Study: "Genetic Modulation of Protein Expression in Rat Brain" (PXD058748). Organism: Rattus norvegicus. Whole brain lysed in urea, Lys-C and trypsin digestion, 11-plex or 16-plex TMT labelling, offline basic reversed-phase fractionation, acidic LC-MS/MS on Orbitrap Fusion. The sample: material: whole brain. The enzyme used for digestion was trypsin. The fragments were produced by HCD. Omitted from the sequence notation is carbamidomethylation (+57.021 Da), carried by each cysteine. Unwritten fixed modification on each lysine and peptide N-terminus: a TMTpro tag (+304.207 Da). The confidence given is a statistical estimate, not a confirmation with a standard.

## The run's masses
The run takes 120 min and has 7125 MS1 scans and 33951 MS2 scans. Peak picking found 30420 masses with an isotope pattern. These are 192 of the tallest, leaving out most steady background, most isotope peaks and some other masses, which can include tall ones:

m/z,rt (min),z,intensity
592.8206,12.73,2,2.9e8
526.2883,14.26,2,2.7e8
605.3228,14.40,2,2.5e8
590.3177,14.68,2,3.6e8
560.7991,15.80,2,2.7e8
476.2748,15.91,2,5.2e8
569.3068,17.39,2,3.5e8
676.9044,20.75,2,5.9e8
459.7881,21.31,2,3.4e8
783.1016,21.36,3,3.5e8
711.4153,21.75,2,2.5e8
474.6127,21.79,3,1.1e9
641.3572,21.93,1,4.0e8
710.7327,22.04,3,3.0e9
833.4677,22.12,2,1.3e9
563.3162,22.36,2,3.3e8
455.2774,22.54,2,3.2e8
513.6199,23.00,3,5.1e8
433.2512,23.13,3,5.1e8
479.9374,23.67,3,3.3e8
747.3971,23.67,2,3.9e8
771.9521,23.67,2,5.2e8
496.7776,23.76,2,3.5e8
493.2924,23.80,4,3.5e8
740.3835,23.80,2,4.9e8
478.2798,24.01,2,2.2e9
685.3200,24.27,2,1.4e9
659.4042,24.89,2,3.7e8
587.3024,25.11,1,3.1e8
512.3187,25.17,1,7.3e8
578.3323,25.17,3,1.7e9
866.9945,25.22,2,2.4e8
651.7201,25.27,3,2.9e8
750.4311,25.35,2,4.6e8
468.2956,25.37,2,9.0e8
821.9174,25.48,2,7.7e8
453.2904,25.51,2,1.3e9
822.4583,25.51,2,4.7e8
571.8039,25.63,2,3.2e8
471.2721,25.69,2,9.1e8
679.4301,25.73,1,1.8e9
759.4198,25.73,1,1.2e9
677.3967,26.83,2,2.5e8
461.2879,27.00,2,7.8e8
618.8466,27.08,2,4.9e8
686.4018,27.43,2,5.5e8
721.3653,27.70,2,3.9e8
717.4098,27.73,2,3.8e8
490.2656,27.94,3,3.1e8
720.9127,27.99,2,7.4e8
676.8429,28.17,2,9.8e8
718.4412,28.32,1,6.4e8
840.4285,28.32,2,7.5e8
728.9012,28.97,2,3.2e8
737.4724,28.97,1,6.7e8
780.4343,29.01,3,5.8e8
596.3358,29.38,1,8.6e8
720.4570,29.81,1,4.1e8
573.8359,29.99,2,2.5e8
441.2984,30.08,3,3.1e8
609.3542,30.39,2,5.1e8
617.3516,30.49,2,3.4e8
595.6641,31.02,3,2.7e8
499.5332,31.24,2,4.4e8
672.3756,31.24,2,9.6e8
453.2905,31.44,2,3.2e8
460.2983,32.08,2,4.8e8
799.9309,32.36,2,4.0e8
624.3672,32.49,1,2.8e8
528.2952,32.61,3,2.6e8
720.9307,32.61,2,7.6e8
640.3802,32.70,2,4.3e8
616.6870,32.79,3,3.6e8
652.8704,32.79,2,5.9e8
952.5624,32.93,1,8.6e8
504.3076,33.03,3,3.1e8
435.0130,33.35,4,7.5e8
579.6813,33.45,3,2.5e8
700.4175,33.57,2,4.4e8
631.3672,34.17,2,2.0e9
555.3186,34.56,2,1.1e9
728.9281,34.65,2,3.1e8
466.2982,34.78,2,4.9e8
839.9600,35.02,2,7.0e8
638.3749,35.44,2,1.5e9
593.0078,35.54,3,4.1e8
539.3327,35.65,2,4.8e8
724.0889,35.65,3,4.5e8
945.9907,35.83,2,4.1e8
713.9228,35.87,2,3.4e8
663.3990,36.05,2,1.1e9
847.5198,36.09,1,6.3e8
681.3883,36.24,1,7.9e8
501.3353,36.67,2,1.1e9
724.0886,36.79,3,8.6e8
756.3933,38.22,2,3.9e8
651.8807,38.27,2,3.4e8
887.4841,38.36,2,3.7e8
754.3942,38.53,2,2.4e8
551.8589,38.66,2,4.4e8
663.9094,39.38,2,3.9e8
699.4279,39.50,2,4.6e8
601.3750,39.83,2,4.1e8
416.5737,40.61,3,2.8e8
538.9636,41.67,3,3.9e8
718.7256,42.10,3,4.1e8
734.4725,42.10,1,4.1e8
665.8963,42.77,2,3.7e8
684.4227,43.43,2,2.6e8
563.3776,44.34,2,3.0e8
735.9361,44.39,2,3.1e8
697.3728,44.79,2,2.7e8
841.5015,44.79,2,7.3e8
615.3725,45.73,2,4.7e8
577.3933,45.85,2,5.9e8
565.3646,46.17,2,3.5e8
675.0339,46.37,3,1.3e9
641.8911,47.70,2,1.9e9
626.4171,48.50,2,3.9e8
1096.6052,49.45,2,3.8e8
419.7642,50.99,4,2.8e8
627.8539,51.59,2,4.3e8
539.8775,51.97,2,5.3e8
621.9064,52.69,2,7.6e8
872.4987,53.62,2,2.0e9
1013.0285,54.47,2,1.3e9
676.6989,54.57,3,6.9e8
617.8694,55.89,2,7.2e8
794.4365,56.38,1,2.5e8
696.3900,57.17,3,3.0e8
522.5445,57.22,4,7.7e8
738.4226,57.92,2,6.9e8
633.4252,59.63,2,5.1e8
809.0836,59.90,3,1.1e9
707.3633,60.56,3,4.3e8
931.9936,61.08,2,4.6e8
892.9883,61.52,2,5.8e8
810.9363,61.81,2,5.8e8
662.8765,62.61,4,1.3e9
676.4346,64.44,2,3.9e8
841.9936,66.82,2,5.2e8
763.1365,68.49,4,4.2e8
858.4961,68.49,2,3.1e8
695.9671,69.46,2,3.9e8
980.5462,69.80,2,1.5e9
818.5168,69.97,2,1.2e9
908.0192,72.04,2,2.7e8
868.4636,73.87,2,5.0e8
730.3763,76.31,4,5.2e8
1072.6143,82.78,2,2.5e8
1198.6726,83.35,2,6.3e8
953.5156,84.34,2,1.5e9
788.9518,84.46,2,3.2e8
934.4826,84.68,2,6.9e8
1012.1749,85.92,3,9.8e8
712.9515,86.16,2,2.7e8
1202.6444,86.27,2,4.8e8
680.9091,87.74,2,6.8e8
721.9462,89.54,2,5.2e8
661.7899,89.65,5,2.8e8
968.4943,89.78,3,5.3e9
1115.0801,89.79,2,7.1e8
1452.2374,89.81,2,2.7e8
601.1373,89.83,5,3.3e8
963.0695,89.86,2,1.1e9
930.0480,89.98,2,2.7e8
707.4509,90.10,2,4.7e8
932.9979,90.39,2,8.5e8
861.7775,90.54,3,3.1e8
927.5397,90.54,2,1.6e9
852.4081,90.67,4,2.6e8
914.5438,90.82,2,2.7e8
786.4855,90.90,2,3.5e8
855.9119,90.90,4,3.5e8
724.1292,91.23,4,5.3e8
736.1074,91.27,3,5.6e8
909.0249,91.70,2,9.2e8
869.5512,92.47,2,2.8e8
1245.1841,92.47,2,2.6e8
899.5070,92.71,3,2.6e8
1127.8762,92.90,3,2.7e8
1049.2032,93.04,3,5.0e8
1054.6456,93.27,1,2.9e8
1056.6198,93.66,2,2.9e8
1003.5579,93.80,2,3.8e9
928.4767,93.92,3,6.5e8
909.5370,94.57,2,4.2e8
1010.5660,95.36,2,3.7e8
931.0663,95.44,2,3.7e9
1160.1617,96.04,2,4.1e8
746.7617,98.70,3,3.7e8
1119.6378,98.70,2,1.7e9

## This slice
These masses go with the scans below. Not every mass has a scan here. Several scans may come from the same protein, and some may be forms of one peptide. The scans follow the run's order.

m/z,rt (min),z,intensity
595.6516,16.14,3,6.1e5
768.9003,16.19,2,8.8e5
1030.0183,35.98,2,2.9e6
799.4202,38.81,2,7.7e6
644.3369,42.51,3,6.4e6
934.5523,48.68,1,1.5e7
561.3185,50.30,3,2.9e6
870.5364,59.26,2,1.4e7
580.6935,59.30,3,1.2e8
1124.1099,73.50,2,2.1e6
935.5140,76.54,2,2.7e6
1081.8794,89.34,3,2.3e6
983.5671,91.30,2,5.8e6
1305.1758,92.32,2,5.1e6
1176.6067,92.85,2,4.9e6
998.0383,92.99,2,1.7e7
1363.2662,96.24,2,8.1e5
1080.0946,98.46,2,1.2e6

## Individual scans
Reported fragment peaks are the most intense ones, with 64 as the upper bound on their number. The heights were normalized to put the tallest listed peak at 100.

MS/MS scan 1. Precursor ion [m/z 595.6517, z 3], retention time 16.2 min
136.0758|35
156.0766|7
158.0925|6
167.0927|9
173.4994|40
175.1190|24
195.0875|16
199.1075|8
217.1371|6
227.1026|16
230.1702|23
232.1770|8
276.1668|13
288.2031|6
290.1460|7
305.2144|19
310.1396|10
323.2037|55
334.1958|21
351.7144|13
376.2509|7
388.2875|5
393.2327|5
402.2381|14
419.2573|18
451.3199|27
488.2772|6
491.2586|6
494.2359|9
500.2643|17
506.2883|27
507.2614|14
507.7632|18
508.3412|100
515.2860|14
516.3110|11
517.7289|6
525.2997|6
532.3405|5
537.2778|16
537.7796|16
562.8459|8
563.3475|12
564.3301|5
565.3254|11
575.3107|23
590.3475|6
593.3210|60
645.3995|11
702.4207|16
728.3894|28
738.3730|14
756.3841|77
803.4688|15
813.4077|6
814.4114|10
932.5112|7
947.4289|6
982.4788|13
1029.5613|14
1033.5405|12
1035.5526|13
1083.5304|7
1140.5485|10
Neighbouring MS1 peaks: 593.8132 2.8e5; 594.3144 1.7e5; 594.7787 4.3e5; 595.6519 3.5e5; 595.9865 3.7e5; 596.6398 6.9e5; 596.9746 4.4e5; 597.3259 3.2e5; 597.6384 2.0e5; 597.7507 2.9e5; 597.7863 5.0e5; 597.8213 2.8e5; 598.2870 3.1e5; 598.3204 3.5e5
Labelled peaks:
451.3199 → y1 +K
508.3412 → y2 +G
645.3995 → y3 +H
323.2037 → y3 2+
702.4207 → y4 +G
351.7144 → y4 2+
803.4688 → y5 +T
402.2381 → y5 2+
932.5112 → y6 +E
1029.5613 → y7 +P
515.2860 → y7 2+
419.2573 → b1 +N
506.2883 → b2 +S
593.3210 → b3 +S
756.3841 → b4 +Y
982.4788 → b6 +PE
1083.5304 → b7 +T
1140.5485 → b8 +G
393.2327 → y5-H2O 2+
488.2772 → b2-H2O
575.3107 → b3-H2O
738.3730 → b4-H2O
565.3254 → a3
728.3894 → a4
167.0927 → internal GH-CO
195.0875 → internal GH
199.1075 → internal PE-CO
227.1026 → internal PE
136.0758 → imm Y
305.2144 → intact tag
First choice: NSSYPETGHGK (0.99)
Protein: cyclin-dependent kinase (Cdk17, A6IFX6)

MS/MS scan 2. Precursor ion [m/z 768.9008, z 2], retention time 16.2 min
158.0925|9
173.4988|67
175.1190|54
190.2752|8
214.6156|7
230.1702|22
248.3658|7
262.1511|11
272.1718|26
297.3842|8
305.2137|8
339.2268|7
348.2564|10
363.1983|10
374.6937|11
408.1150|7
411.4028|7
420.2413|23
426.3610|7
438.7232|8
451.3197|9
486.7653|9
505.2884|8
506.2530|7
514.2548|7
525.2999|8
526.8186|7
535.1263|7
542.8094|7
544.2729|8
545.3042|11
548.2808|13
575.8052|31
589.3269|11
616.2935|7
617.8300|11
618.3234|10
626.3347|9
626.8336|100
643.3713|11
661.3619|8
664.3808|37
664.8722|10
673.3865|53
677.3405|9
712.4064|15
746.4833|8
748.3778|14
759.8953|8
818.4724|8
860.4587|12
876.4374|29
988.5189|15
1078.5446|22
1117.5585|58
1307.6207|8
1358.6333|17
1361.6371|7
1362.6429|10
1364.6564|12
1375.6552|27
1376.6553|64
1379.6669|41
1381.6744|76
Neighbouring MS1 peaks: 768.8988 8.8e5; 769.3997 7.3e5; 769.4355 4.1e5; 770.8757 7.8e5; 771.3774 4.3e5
Labelled peaks:
175.1190 → y1 +R
262.1511 → y2 +S
363.1983 → y3 +T
548.2808 → y5 +GQ
661.3619 → y6 +L
860.4587 → y8 +AQ
988.5189 → y9 +Q
1117.5585 → y10 +E
420.2413 → b1 +D
677.3405 → b3 +EQ
748.3778 → b4 +A
876.4374 → b5 +Q
158.0925 → y1-NH3
759.8953 → p-H2O 2+
305.2137 → intact tag
First choice: DEQAQLGQTSR (0.99)
Protein: Calmodulin-binding transcription activator 1 (Camta1, A0A8I6G9L6)

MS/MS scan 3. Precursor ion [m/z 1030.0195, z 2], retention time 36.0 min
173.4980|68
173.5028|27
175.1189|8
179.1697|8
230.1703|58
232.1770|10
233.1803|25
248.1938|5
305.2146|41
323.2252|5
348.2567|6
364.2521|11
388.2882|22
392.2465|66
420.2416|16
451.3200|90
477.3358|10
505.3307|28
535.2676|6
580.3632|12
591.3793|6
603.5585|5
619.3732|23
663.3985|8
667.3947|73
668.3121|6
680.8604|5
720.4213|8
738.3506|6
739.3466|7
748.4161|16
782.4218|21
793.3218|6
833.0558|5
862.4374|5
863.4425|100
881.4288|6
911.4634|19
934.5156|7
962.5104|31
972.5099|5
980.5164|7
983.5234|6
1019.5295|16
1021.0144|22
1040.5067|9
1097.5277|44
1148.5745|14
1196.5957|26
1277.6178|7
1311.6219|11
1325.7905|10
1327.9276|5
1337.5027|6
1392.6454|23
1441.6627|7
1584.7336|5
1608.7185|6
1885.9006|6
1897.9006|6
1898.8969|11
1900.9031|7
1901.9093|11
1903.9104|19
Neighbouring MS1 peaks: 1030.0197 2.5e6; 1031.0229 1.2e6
Labelled peaks:
451.3200 → y1 +K
580.3632 → y2 +E
667.3947 → y3 +S
782.4218 → y4 +D
911.4634 → y5 +E
1040.5067 → y6 +E
1097.5277 → y7 +G
1196.5957 → y8 +V
1311.6219 → y9 +D
392.2465 → b1 +S
505.3307 → b2 +L
619.3732 → b3 +N
748.4161 → b4 +E
863.4425 → b5 +D
962.5104 → b6 +V
1019.5295 → b7 +G
1148.5745 → b8 +E
1277.6178 → b9 +E
1392.6454 → b10 +D
1608.7185 → b12 +SE
364.2521 → a1
477.3358 → a2
591.3793 → a3
720.4213 → a4
934.5156 → a6
1021.0144 → p-H2O 2+
305.2146 → intact tag
First choice: SLNEDVGEEDSEK (0.99)
Protein: Regulator of G-protein signaling 12 (Rgs12, O08774)

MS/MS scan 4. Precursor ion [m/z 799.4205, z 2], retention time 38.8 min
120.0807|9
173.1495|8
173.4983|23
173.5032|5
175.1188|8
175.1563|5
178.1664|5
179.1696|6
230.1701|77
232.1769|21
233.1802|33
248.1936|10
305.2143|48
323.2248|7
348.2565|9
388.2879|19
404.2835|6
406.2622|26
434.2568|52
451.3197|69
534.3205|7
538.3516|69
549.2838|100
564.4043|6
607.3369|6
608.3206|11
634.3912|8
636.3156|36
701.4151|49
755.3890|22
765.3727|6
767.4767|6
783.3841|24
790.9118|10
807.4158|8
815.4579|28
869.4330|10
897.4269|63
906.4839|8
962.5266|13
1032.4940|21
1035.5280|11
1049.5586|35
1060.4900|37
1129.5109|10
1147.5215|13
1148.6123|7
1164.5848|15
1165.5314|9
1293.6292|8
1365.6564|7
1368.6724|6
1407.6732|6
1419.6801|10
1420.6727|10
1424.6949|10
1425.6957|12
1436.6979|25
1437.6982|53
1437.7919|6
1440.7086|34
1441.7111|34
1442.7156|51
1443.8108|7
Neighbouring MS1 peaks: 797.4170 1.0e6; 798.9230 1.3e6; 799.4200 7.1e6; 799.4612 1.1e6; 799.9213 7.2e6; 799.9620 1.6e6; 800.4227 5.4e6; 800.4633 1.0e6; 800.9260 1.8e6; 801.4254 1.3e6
Labelled peaks:
451.3197 → y1 +K
538.3516 → y2 +S
701.4151 → y3 +Y
815.4579 → y4 +N
962.5266 → y5 +F
1049.5586 → y6 +S
1164.5848 → y7 +D
434.2568 → b1 +E
549.2838 → b2 +D
636.3156 → b3 +S
783.3841 → b4 +F
897.4269 → b5 +N
1060.4900 → b6 +Y
1147.5215 → b7 +S
765.3727 → b4-H2O
1129.5109 → b7-H2O
406.2622 → a1
608.3206 → a3
755.3890 → a4
869.4330 → a5
1032.4940 → a6
790.9118 → p-NH3 2+
120.0807 → imm F
305.2143 → intact tag
First choice: EDSFNYSK (0.99)
Protein: Tight junction protein 2 (Tjp2, A0ABK0LFN1)

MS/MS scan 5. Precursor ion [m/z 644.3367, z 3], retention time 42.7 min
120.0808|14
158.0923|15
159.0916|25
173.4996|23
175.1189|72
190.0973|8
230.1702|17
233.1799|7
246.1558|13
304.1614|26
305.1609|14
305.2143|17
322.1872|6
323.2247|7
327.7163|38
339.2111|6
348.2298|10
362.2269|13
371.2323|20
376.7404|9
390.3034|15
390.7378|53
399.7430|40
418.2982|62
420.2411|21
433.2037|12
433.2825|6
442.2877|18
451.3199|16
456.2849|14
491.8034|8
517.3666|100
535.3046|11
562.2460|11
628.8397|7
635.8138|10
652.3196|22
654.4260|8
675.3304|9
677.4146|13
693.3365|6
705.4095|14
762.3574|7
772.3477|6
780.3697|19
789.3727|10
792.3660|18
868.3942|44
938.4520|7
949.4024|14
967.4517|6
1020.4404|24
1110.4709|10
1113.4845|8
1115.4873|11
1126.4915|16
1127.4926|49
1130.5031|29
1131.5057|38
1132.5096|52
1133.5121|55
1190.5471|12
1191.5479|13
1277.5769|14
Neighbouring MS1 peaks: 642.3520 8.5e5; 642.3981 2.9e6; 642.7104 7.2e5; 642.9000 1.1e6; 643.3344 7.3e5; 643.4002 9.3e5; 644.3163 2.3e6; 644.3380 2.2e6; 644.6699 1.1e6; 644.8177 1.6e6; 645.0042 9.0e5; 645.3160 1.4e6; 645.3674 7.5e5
Labelled peaks:
175.1189 → y1 +R
304.1614 → y2 +E
433.2037 → y3 +E
562.2460 → y4 +E
675.3304 → y5 +I
789.3727 → y6 +N
949.4024 → y7 +C
1020.4404 → y8 +A
1190.5471 → y10 +GL
1277.5769 → y11 +S
418.2982 → b1 +I
517.3666 → b2 +V
654.4260 → b3 +H
327.7163 → b3 2+
371.2323 → b4 2+ +S
399.7430 → b5 2+ +G
456.2849 → b6 2+ +L
491.8034 → b7 2+ +A
628.8397 → b9 2+ +CN
158.0923 → y1-NH3
772.3477 → y6-NH3
362.2269 → b4-H2O 2+
390.7378 → b5-H2O 2+
390.3034 → a1
305.2143 → intact tag
1191.5479 → y10 iso1
First choice: IVHSGLACNIEEER (0.99)
Protein: MAM domain-containing glycosylphosphatidylinositol anchor protein 2 (Mdga2, P60756)
Probable co-eluting peptide: DSEGSWFR [z=2] - y2 322.1872, y5 652.3196, b4 693.3365, b5 780.3697, y7 868.3942

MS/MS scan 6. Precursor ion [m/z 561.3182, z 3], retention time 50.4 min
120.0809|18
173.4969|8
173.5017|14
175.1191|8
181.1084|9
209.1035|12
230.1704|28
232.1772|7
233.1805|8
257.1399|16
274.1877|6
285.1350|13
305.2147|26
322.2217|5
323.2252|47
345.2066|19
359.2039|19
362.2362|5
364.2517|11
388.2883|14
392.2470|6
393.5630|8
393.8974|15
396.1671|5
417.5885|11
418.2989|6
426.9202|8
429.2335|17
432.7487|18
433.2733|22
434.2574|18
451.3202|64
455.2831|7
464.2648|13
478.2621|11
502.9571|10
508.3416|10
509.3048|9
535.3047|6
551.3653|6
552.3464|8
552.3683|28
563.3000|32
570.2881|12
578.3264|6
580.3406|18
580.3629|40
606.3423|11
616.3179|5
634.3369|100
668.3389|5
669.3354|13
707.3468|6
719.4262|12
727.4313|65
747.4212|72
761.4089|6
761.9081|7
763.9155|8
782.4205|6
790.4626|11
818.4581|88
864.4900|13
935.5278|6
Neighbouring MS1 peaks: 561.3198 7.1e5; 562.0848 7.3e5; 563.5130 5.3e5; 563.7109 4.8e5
Labelled peaks:
451.3202 → y1 +K
580.3629 → y2 +E
727.4313 → y3 +F
864.4900 → y4 +H
432.7487 → y4 2+
935.5278 → y5 +A
434.2574 → b1 +E
563.3000 → b2 +E
634.3369 → b3 +A
747.4212 → b4 +L
818.4581 → b5 +A
478.2621 → b6 2+ +H
616.3179 → b8 2+ +FE
535.3047 → a2
606.3423 → a3
719.4262 → a4
790.4626 → a5
181.1084 → internal AH-CO
209.1035 → internal AH
257.1399 → internal HF-CO
285.1350 → internal HF
120.0809 → imm F
305.2147 → intact tag
First choice: EEALAHFEK (0.99)
Protein: RING-type E3 ubiquitin transferase (Trim36, F1LY63)

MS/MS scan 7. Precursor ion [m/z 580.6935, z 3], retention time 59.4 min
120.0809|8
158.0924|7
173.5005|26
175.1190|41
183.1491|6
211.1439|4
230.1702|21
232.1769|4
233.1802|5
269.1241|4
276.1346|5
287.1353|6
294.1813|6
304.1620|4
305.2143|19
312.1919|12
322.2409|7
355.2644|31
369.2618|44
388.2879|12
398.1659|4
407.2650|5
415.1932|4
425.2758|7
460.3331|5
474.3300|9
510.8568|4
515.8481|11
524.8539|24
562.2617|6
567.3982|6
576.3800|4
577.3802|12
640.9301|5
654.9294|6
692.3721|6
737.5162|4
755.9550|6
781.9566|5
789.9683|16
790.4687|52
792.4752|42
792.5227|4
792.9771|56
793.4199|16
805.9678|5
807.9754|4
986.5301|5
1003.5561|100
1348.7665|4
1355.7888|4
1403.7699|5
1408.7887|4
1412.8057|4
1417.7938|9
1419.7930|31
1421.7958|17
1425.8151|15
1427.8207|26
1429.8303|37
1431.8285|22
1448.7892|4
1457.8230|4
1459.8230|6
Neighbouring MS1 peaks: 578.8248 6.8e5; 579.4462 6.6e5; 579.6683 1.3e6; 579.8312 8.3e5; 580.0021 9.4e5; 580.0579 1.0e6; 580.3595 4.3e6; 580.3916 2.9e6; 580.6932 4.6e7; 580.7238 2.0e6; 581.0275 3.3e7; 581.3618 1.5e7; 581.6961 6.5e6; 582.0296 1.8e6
Labelled peaks:
175.1190 → y1 +R
304.1620 → y2 +E
692.3721 → y5 +IFQ
793.4199 → y6 +T
1003.5561 → y8 +PI
737.5162 → b1 +K
369.2618 → b1 2+
474.3300 → b3 2+ +PI
524.8539 → b4 2+ +T
654.9294 → b6 2+ +IF
158.0924 → y1-NH3
287.1353 → y2-NH3
415.1932 → y3-NH3
562.2617 → y4-NH3
986.5301 → y8-NH3
515.8481 → b4-H2O 2+
294.1813 → internal PIT-H2O
312.1919 → internal PIT
425.2758 → internal PITI
120.0809 → imm F
305.2143 → intact tag
First choice: KPITIFQER (0.98)
Protein: Glyceraldehyde-3-phosphate dehydrogenase (Gapdh, P04797)

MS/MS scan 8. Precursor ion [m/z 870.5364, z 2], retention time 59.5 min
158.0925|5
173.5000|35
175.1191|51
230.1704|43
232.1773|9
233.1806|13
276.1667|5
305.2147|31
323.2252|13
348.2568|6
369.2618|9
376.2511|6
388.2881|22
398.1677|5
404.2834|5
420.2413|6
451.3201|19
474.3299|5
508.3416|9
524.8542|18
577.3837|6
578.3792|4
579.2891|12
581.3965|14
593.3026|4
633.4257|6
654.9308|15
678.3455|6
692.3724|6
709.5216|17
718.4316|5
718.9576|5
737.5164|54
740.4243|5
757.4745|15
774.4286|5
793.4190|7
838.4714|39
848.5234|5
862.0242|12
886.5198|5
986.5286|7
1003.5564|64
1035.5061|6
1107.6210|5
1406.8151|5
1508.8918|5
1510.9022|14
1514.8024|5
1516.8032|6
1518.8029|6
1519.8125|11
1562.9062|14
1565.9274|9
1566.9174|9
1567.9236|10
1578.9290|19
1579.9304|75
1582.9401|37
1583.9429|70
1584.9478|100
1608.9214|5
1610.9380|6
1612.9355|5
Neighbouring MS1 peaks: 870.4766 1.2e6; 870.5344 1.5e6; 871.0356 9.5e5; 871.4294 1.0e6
The same neutral mass as scan 7, at another charge and at about the same time. Recurring here: that scan's b1, b4 2+, b6 2+, y1, y5, y6 and y8.
Labelled peaks:
175.1191 → y1 +R
579.2891 → y4 +FQE
692.3724 → y5 +I
793.4190 → y6 +T
1003.5564 → y8 +PI
737.5164 → b1 +K
524.8542 → b4 2+ +PIT
581.3965 → b5 2+ +I
654.9308 → b6 2+ +F
718.9576 → b7 2+ +Q
158.0925 → y1-NH3
986.5286 → y8-NH3
709.5216 → a1
862.0242 → p-NH3 2+
305.2147 → intact tag
First choice: KPITIFQER (0.99)
Protein: Glyceraldehyde-3-phosphate dehydrogenase (Gapdh, P04797)

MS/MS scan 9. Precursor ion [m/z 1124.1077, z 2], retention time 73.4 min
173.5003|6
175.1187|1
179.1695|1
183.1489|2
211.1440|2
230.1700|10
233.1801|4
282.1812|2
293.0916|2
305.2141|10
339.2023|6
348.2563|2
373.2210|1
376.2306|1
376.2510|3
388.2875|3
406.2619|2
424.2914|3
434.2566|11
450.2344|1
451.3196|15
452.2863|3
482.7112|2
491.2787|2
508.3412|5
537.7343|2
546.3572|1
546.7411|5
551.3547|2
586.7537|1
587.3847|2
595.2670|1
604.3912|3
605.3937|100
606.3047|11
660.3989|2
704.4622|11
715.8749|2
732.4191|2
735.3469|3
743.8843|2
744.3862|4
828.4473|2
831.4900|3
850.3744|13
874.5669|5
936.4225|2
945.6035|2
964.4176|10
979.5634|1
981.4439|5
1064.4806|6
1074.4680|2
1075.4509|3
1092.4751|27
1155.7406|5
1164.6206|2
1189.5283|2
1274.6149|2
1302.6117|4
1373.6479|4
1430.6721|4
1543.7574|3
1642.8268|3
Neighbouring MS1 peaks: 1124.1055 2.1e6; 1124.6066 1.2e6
Labelled peaks:
451.3196 → y1 +K
508.3412 → y2 +G
605.3937 → y3 +P
704.4622 → y4 +V
874.5669 → y6 +GL
945.6035 → y7 +A
1155.7406 → y9 +PL
434.2566 → b1 +E
491.2787 → b2 +G
606.3047 → b3 +D
735.3469 → b4 +E
850.3744 → b5 +D
964.4176 → b6 +N
1092.4751 → b7 +Q
1189.5283 → b8 +P
1302.6117 → b9 +L
1373.6479 → b10 +A
1430.6721 → b11 +G
1543.7574 → b12 +L
1642.8268 → b13 +V
587.3847 → y3-H2O
1074.4680 → b7-H2O
1075.4509 → b7-NH3
406.2619 → a1
936.4225 → a6
1064.4806 → a7
1274.6149 → a9
183.1489 → internal PL-CO
211.1440 → internal PL
282.1812 → internal PLA
339.2023 → internal QPL
452.2863 → internal PLAGL
551.3547 → internal PLAGLV
305.2141 → intact tag
First choice: EGDEDNQPLAGLVPGK (0.99)
Protein: Protein PALS1 (Pals1, B4F7E7)

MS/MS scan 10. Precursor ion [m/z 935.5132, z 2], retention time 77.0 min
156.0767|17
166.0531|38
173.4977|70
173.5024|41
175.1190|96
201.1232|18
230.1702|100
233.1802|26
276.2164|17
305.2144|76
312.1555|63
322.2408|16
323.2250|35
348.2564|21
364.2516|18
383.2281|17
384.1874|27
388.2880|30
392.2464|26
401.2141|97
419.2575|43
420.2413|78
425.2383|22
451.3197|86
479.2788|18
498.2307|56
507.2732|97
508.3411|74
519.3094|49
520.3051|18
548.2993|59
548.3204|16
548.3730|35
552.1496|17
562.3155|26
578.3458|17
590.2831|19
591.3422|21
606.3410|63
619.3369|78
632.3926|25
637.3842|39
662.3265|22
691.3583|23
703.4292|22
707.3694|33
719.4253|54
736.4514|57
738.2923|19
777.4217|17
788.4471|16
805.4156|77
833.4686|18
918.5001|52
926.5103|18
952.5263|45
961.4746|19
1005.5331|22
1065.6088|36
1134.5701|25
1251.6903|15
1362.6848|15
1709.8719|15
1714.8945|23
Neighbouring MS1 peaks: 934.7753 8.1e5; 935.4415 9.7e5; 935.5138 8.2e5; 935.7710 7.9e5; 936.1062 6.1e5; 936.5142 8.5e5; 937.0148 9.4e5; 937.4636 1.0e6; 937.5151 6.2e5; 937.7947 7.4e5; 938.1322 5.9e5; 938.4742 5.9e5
Labelled peaks:
451.3197 → y1 +K
508.3411 → y2 +G
637.3842 → y3 +E
736.4514 → y4 +V
952.5263 → y6 +SE
1065.6088 → y7 +L
1251.6903 → y8 +W
419.2575 → b1 +N
548.2993 → b2 +E
619.3369 → b3 +A
805.4156 → b4 +W
918.5001 → b5 +L
1005.5331 → b6 +S
1134.5701 → b7 +E
1362.6848 → b9 +VE
719.4253 → y4-NH3
520.3051 → a2
591.3422 → a3
777.4217 → a4
926.5103 → p-H2O 2+
305.2144 → intact tag
First choice: NEAWLSEVEGK (0.99)
Protein: Formin-binding protein 1-like (Fnbp1l, Q2HWF0)

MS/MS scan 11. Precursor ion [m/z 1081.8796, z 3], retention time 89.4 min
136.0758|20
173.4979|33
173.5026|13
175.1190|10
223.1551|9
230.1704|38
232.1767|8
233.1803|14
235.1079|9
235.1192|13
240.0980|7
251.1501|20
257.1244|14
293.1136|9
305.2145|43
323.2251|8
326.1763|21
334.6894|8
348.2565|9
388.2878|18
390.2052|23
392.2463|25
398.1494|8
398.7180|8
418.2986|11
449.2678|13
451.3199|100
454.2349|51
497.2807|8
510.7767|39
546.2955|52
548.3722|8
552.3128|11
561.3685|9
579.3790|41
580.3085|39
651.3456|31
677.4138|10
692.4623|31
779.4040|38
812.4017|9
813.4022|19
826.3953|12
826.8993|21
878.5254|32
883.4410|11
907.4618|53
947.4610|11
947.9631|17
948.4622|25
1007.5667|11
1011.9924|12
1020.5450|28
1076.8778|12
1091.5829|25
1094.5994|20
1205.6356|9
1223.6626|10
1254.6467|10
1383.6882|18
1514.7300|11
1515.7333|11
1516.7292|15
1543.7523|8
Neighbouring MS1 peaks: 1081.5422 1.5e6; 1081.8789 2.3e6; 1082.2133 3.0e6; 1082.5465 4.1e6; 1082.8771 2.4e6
Labelled peaks:
451.3199 → y1 +K
579.3790 → y2 +Q
692.4623 → y3 +L
878.5254 → y5 +GE
1007.5667 → y6 +E
1094.5994 → y7 +S
392.2463 → b1 +S
449.2678 → b2 +G
580.3085 → b3 +M
651.3456 → b4 +A
779.4040 → b5 +Q
907.4618 → b6 +Q
1020.5450 → b7 +I
1091.5829 → b8 +A
1254.6467 → b9 +Y
1383.6882 → b10 +E
1514.7300 → b11 +M
826.3953 → b12 2+ +H
947.4610 → b14 2+ +LE
561.3685 → y2-H2O
1205.6356 → y8-NH3
552.3128 → a3
223.1551 → internal HL-CO
235.1079 → internal AY
251.1501 → internal HL
257.1244 → internal QQ
293.1136 → internal YE
398.1494 → internal EMH
136.0758 → imm Y
305.2145 → intact tag
826.8993 → b12 2+ iso1
947.9631 → b14 2+ iso1
948.4622 → b14 2+ iso2
1515.7333 → b11 iso1
1516.7292 → b11 iso2
First choice: SGMAQQIAYEMHLEQQSEGELQK (0.99)
Protein: Ral GTPase-activating protein subunit beta (Ralgapb, P86410)

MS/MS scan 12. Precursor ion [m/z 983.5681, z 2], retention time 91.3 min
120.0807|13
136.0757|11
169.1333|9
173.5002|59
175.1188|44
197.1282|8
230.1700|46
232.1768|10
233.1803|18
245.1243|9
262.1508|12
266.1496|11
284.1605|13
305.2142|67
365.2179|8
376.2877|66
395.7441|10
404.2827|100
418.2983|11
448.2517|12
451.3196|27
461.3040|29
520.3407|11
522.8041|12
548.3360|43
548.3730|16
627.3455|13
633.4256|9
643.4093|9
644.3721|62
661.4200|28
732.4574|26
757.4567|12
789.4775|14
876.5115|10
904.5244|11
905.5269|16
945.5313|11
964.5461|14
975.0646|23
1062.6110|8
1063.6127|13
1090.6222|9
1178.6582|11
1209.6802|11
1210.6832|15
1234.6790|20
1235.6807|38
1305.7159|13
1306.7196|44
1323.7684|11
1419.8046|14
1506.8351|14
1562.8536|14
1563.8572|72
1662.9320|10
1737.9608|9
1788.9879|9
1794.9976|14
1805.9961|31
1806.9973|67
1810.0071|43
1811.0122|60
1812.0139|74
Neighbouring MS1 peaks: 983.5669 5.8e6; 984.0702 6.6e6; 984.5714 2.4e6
Labelled peaks:
175.1188 → y1 +R
262.1508 → y2 +S
448.2517 → y4 +SV
644.3721 → y6 +PV
757.4567 → y7 +L
904.5244 → y8 +F
1090.6222 → y10 +SV
1234.6790 → y12 +GS
1305.7159 → y13 +A
1562.8536 → y16 +GSL
404.2827 → b1 +V
461.3040 → b2 +G
548.3360 → b3 +S
661.4200 → b4 +L
732.4574 → b5 +A
789.4775 → b6 +G
876.5115 → b7 +S
1062.6110 → b9 +SV
1209.6802 → b10 +F
1419.8046 → b12 +LP
245.1243 → y2-NH3
627.3455 → y6-NH3
643.4093 → b4-H2O
945.5313 → b8-H2O
376.2877 → a1
520.3407 → a3
633.4256 → a4
169.1333 → internal PV-CO
197.1282 → internal PV
266.1496 → internal PVS-H2O
284.1605 → internal PVS
120.0807 → imm F
305.2142 → intact tag
1210.6832 → b10 iso1
First choice: VGSLAGSSVFLPVSVSR (0.99)
Protein: Metal transporter (Cnnm1, A0A8I6G7K3)

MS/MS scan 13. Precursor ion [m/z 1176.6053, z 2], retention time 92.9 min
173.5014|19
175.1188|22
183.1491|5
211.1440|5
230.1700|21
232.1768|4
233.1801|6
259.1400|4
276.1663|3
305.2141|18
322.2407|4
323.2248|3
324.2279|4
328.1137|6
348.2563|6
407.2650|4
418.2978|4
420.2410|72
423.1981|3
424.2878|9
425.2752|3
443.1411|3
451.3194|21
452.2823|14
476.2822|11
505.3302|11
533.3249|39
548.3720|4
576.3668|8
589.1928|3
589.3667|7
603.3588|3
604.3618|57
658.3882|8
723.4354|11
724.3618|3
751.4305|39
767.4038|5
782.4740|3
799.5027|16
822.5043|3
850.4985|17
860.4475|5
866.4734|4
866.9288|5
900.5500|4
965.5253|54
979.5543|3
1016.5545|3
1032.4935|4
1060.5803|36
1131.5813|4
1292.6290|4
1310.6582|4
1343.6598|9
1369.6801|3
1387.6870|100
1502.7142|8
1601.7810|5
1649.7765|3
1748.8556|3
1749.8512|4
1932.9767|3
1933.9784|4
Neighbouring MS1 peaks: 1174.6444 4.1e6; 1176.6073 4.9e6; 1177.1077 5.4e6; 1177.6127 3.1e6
Labelled peaks:
175.1188 → y1 +R
276.1663 → y2 +T
476.2822 → y4 +TV
589.3667 → y5 +L
799.5027 → y7 +PL
900.5500 → y8 +T
1060.5803 → y9 +C
1387.6870 → y12 +PDD
1502.7142 → y13 +D
1601.7810 → y14 +V
1748.8556 → y15 +F
1932.9767 → y17 +LA
420.2410 → b1 +D
533.3249 → b2 +L
604.3618 → b3 +A
751.4305 → b4 +F
850.4985 → b5 +V
965.5253 → b6 +D
1292.6290 → b9 +PDD
259.1400 → y2-NH3
782.4740 → y7-NH3
1369.6801 → y12-H2O
505.3302 → a2
576.3668 → a3
723.4354 → a4
822.5043 → a5
183.1491 → internal PL-CO
211.1440 → internal PL
324.2279 → internal PLL
328.1137 → internal DPD
425.2752 → internal TPLL
443.1411 → internal DPDD
589.1928 → internal PDDCT
305.2141 → intact tag
1749.8512 → y15 iso1
1933.9784 → y17 iso1
First choice: DLAFVDPDDCTPLLTVTR (0.99)
Protein: Metal transporter (Cnnm1, A0A8I6G7K3)

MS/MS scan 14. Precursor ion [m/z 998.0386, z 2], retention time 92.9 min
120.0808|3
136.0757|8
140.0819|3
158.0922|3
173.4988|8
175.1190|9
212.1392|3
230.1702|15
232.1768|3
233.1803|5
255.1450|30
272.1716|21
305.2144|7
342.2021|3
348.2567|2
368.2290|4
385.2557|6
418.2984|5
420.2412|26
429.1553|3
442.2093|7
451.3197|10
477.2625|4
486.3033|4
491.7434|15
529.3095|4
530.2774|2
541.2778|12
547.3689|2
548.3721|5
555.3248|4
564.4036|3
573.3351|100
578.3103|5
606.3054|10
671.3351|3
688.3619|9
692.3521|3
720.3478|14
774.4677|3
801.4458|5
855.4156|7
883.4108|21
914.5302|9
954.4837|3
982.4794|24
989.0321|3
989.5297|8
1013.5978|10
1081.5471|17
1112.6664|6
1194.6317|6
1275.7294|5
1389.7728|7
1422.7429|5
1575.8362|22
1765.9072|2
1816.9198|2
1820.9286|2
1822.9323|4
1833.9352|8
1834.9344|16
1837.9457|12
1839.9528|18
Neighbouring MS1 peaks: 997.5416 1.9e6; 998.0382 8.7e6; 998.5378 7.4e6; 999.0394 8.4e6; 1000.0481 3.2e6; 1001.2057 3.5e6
Labelled peaks:
175.1190 → y1 +R
272.1716 → y2 +P
385.2557 → y3 +L
486.3033 → y4 +T
573.3351 → y5 +S
688.3619 → y6 +D
801.4458 → y7 +L
914.5302 → y8 +L
1013.5978 → y9 +V
1112.6664 → y10 +V
1275.7294 → y11 +Y
1389.7728 → y12 +N
1575.8362 → y14 +GE
420.2412 → b1 +D
477.2625 → b2 +G
606.3054 → b3 +E
720.3478 → b4 +N
883.4108 → b5 +Y
982.4794 → b6 +V
1081.5471 → b7 +V
1194.6317 → b8 +L
1422.7429 → b10 +LD
158.0922 → y1-NH3
255.1450 → y2-NH3
368.2290 → y3-NH3
555.3248 → y5-H2O
671.3351 → y6-NH3
578.3103 → a3
692.3521 → a4
855.4156 → a5
954.4837 → a6
989.0321 → p-H2O 2+
989.5297 → p-NH3 2+
342.2021 → internal LLD
136.0757 → imm Y
305.2144 → intact tag
First choice: DGENYVVLLDSTLPR (0.99)
Protein: Nodal modulator 1 (Nomo1, D3ZSA9)

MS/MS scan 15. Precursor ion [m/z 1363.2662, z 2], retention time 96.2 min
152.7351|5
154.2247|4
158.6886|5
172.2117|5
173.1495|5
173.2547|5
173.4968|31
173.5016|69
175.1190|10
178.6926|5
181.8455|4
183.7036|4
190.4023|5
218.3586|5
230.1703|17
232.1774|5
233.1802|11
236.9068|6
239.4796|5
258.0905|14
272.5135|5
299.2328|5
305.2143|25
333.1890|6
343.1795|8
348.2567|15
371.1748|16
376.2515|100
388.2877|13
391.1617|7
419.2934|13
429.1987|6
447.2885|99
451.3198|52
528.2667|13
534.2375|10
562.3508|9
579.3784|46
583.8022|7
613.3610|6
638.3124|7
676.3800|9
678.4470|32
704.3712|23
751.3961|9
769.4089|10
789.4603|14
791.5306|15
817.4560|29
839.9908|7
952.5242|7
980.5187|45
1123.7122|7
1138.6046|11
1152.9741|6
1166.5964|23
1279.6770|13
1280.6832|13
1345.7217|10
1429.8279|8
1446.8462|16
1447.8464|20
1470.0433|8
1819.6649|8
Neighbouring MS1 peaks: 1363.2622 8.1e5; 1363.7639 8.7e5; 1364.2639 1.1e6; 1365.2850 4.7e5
Labelled peaks:
451.3198 → y1 +K
579.3784 → y2 +Q
678.4470 → y3 +V
791.5306 → y4 +I
1446.8462 → y10
376.2515 → b1 +A
447.2885 → b2 +A
704.3712 → b4 +PC
817.4560 → b5 +I
980.5187 → b6 +Y
1166.5964 → b7 +W
1279.6770 → b8 +L
562.3508 → y2-NH3
1429.8279 → y10-NH3
348.2567 → a1
419.2934 → a2
676.3800 → a4
789.4603 → a5
952.5242 → a6
1138.6046 → a7
258.0905 → internal PC
371.1748 → internal PCI
528.2667 → internal PLTES
534.2375 → internal PCIY
305.2143 → intact tag
1280.6832 → b8 iso1
1447.8464 → y10 iso1
First choice: AAPCIYWLPLTESQIVQK (0.99)
Protein: Apoptotic chromatin condensation inducer in the nucleus (Acin1, E9PST5)

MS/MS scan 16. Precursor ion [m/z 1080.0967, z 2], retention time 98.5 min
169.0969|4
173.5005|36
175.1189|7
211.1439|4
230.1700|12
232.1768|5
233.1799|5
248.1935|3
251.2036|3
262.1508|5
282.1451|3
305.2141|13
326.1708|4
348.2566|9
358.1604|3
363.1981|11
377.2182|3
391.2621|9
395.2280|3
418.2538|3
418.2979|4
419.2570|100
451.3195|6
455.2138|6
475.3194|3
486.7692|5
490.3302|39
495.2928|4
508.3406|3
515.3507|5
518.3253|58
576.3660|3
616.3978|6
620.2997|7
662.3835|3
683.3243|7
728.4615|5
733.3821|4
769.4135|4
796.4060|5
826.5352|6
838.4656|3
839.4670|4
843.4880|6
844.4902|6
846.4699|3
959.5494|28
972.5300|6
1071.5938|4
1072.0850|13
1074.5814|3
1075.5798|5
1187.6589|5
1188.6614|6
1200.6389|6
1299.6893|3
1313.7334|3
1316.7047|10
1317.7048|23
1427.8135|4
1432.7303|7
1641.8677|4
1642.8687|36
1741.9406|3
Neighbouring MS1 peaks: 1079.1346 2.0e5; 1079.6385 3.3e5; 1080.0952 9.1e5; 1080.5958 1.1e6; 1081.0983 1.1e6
Labelled peaks:
175.1189 → y1 +R
262.1508 → y2 +S
363.1981 → y3 +T
620.2997 → y5 +QE
733.3821 → y6 +I
846.4699 → y7 +L
959.5494 → y8 +L
1074.5814 → y9 +D
1187.6589 → y10 +I
1316.7047 → y11 +E
1641.8677 → y14 +PLD
419.2570 → b1 +N
518.3253 → b2 +V
728.4615 → b4 +PL
843.4880 → b5 +D
972.5300 → b6 +E
1200.6389 → b8 +ID
1313.7334 → b9 +L
1299.6893 → y11-NH3
391.2621 → a1
490.3302 → a2
211.1439 → internal PL
326.1708 → internal PLD
358.1604 → internal LDE
455.2138 → internal PLDE
683.3243 → internal PLDEID
305.2141 → intact tag
844.4902 → b5 iso1
1188.6614 → y10 iso1
First choice: NVPLDEIDLLIQETSR (0.99)
Protein: LIM domain kinase 1 (Limk1, P53669)

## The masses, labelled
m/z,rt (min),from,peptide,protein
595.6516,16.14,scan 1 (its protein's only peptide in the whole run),NSSYPETGHGK,Cdk17 (rests on one peptide)
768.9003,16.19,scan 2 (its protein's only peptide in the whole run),DEQAQLGQTSR,Camta1 (rests on one peptide)
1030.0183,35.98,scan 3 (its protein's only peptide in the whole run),SLNEDVGEEDSEK,Rgs12 (rests on one peptide)
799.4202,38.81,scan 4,EDSFNYSK,Tjp2
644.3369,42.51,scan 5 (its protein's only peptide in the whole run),IVHSGLACNIEEER,Mdga2 (rests on one peptide)
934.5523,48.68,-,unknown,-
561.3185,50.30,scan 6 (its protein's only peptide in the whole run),EEALAHFEK,Trim36 (rests on one peptide)
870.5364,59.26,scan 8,KPITIFQER,Gapdh
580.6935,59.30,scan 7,KPITIFQER,Gapdh
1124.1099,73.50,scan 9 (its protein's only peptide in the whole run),EGDEDNQPLAGLVPGK,Pals1 (rests on one peptide)
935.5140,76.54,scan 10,NEAWLSEVEGK,Fnbp1l
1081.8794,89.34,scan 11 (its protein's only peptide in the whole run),SGMAQQIAYEMHLEQQSEGELQK,Ralgapb (rests on one peptide)
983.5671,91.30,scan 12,VGSLAGSSVFLPVSVSR,Cnnm1
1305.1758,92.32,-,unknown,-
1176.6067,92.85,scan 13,DLAFVDPDDCTPLLTVTR,Cnnm1
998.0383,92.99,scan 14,DGENYVVLLDSTLPR,Nomo1
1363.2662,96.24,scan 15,AAPCIYWLPLTESQIVQK,Acin1
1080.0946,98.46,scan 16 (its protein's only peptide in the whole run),NVPLDEIDLLIQETSR,Limk1 (rests on one peptide)

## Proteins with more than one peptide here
- Scans 12 and 13: 2 peptides of Metal transporter (Cnnm1, A0A8I6G7K3). These scans cover residues 483-500 and 716-732 of its 970 residues.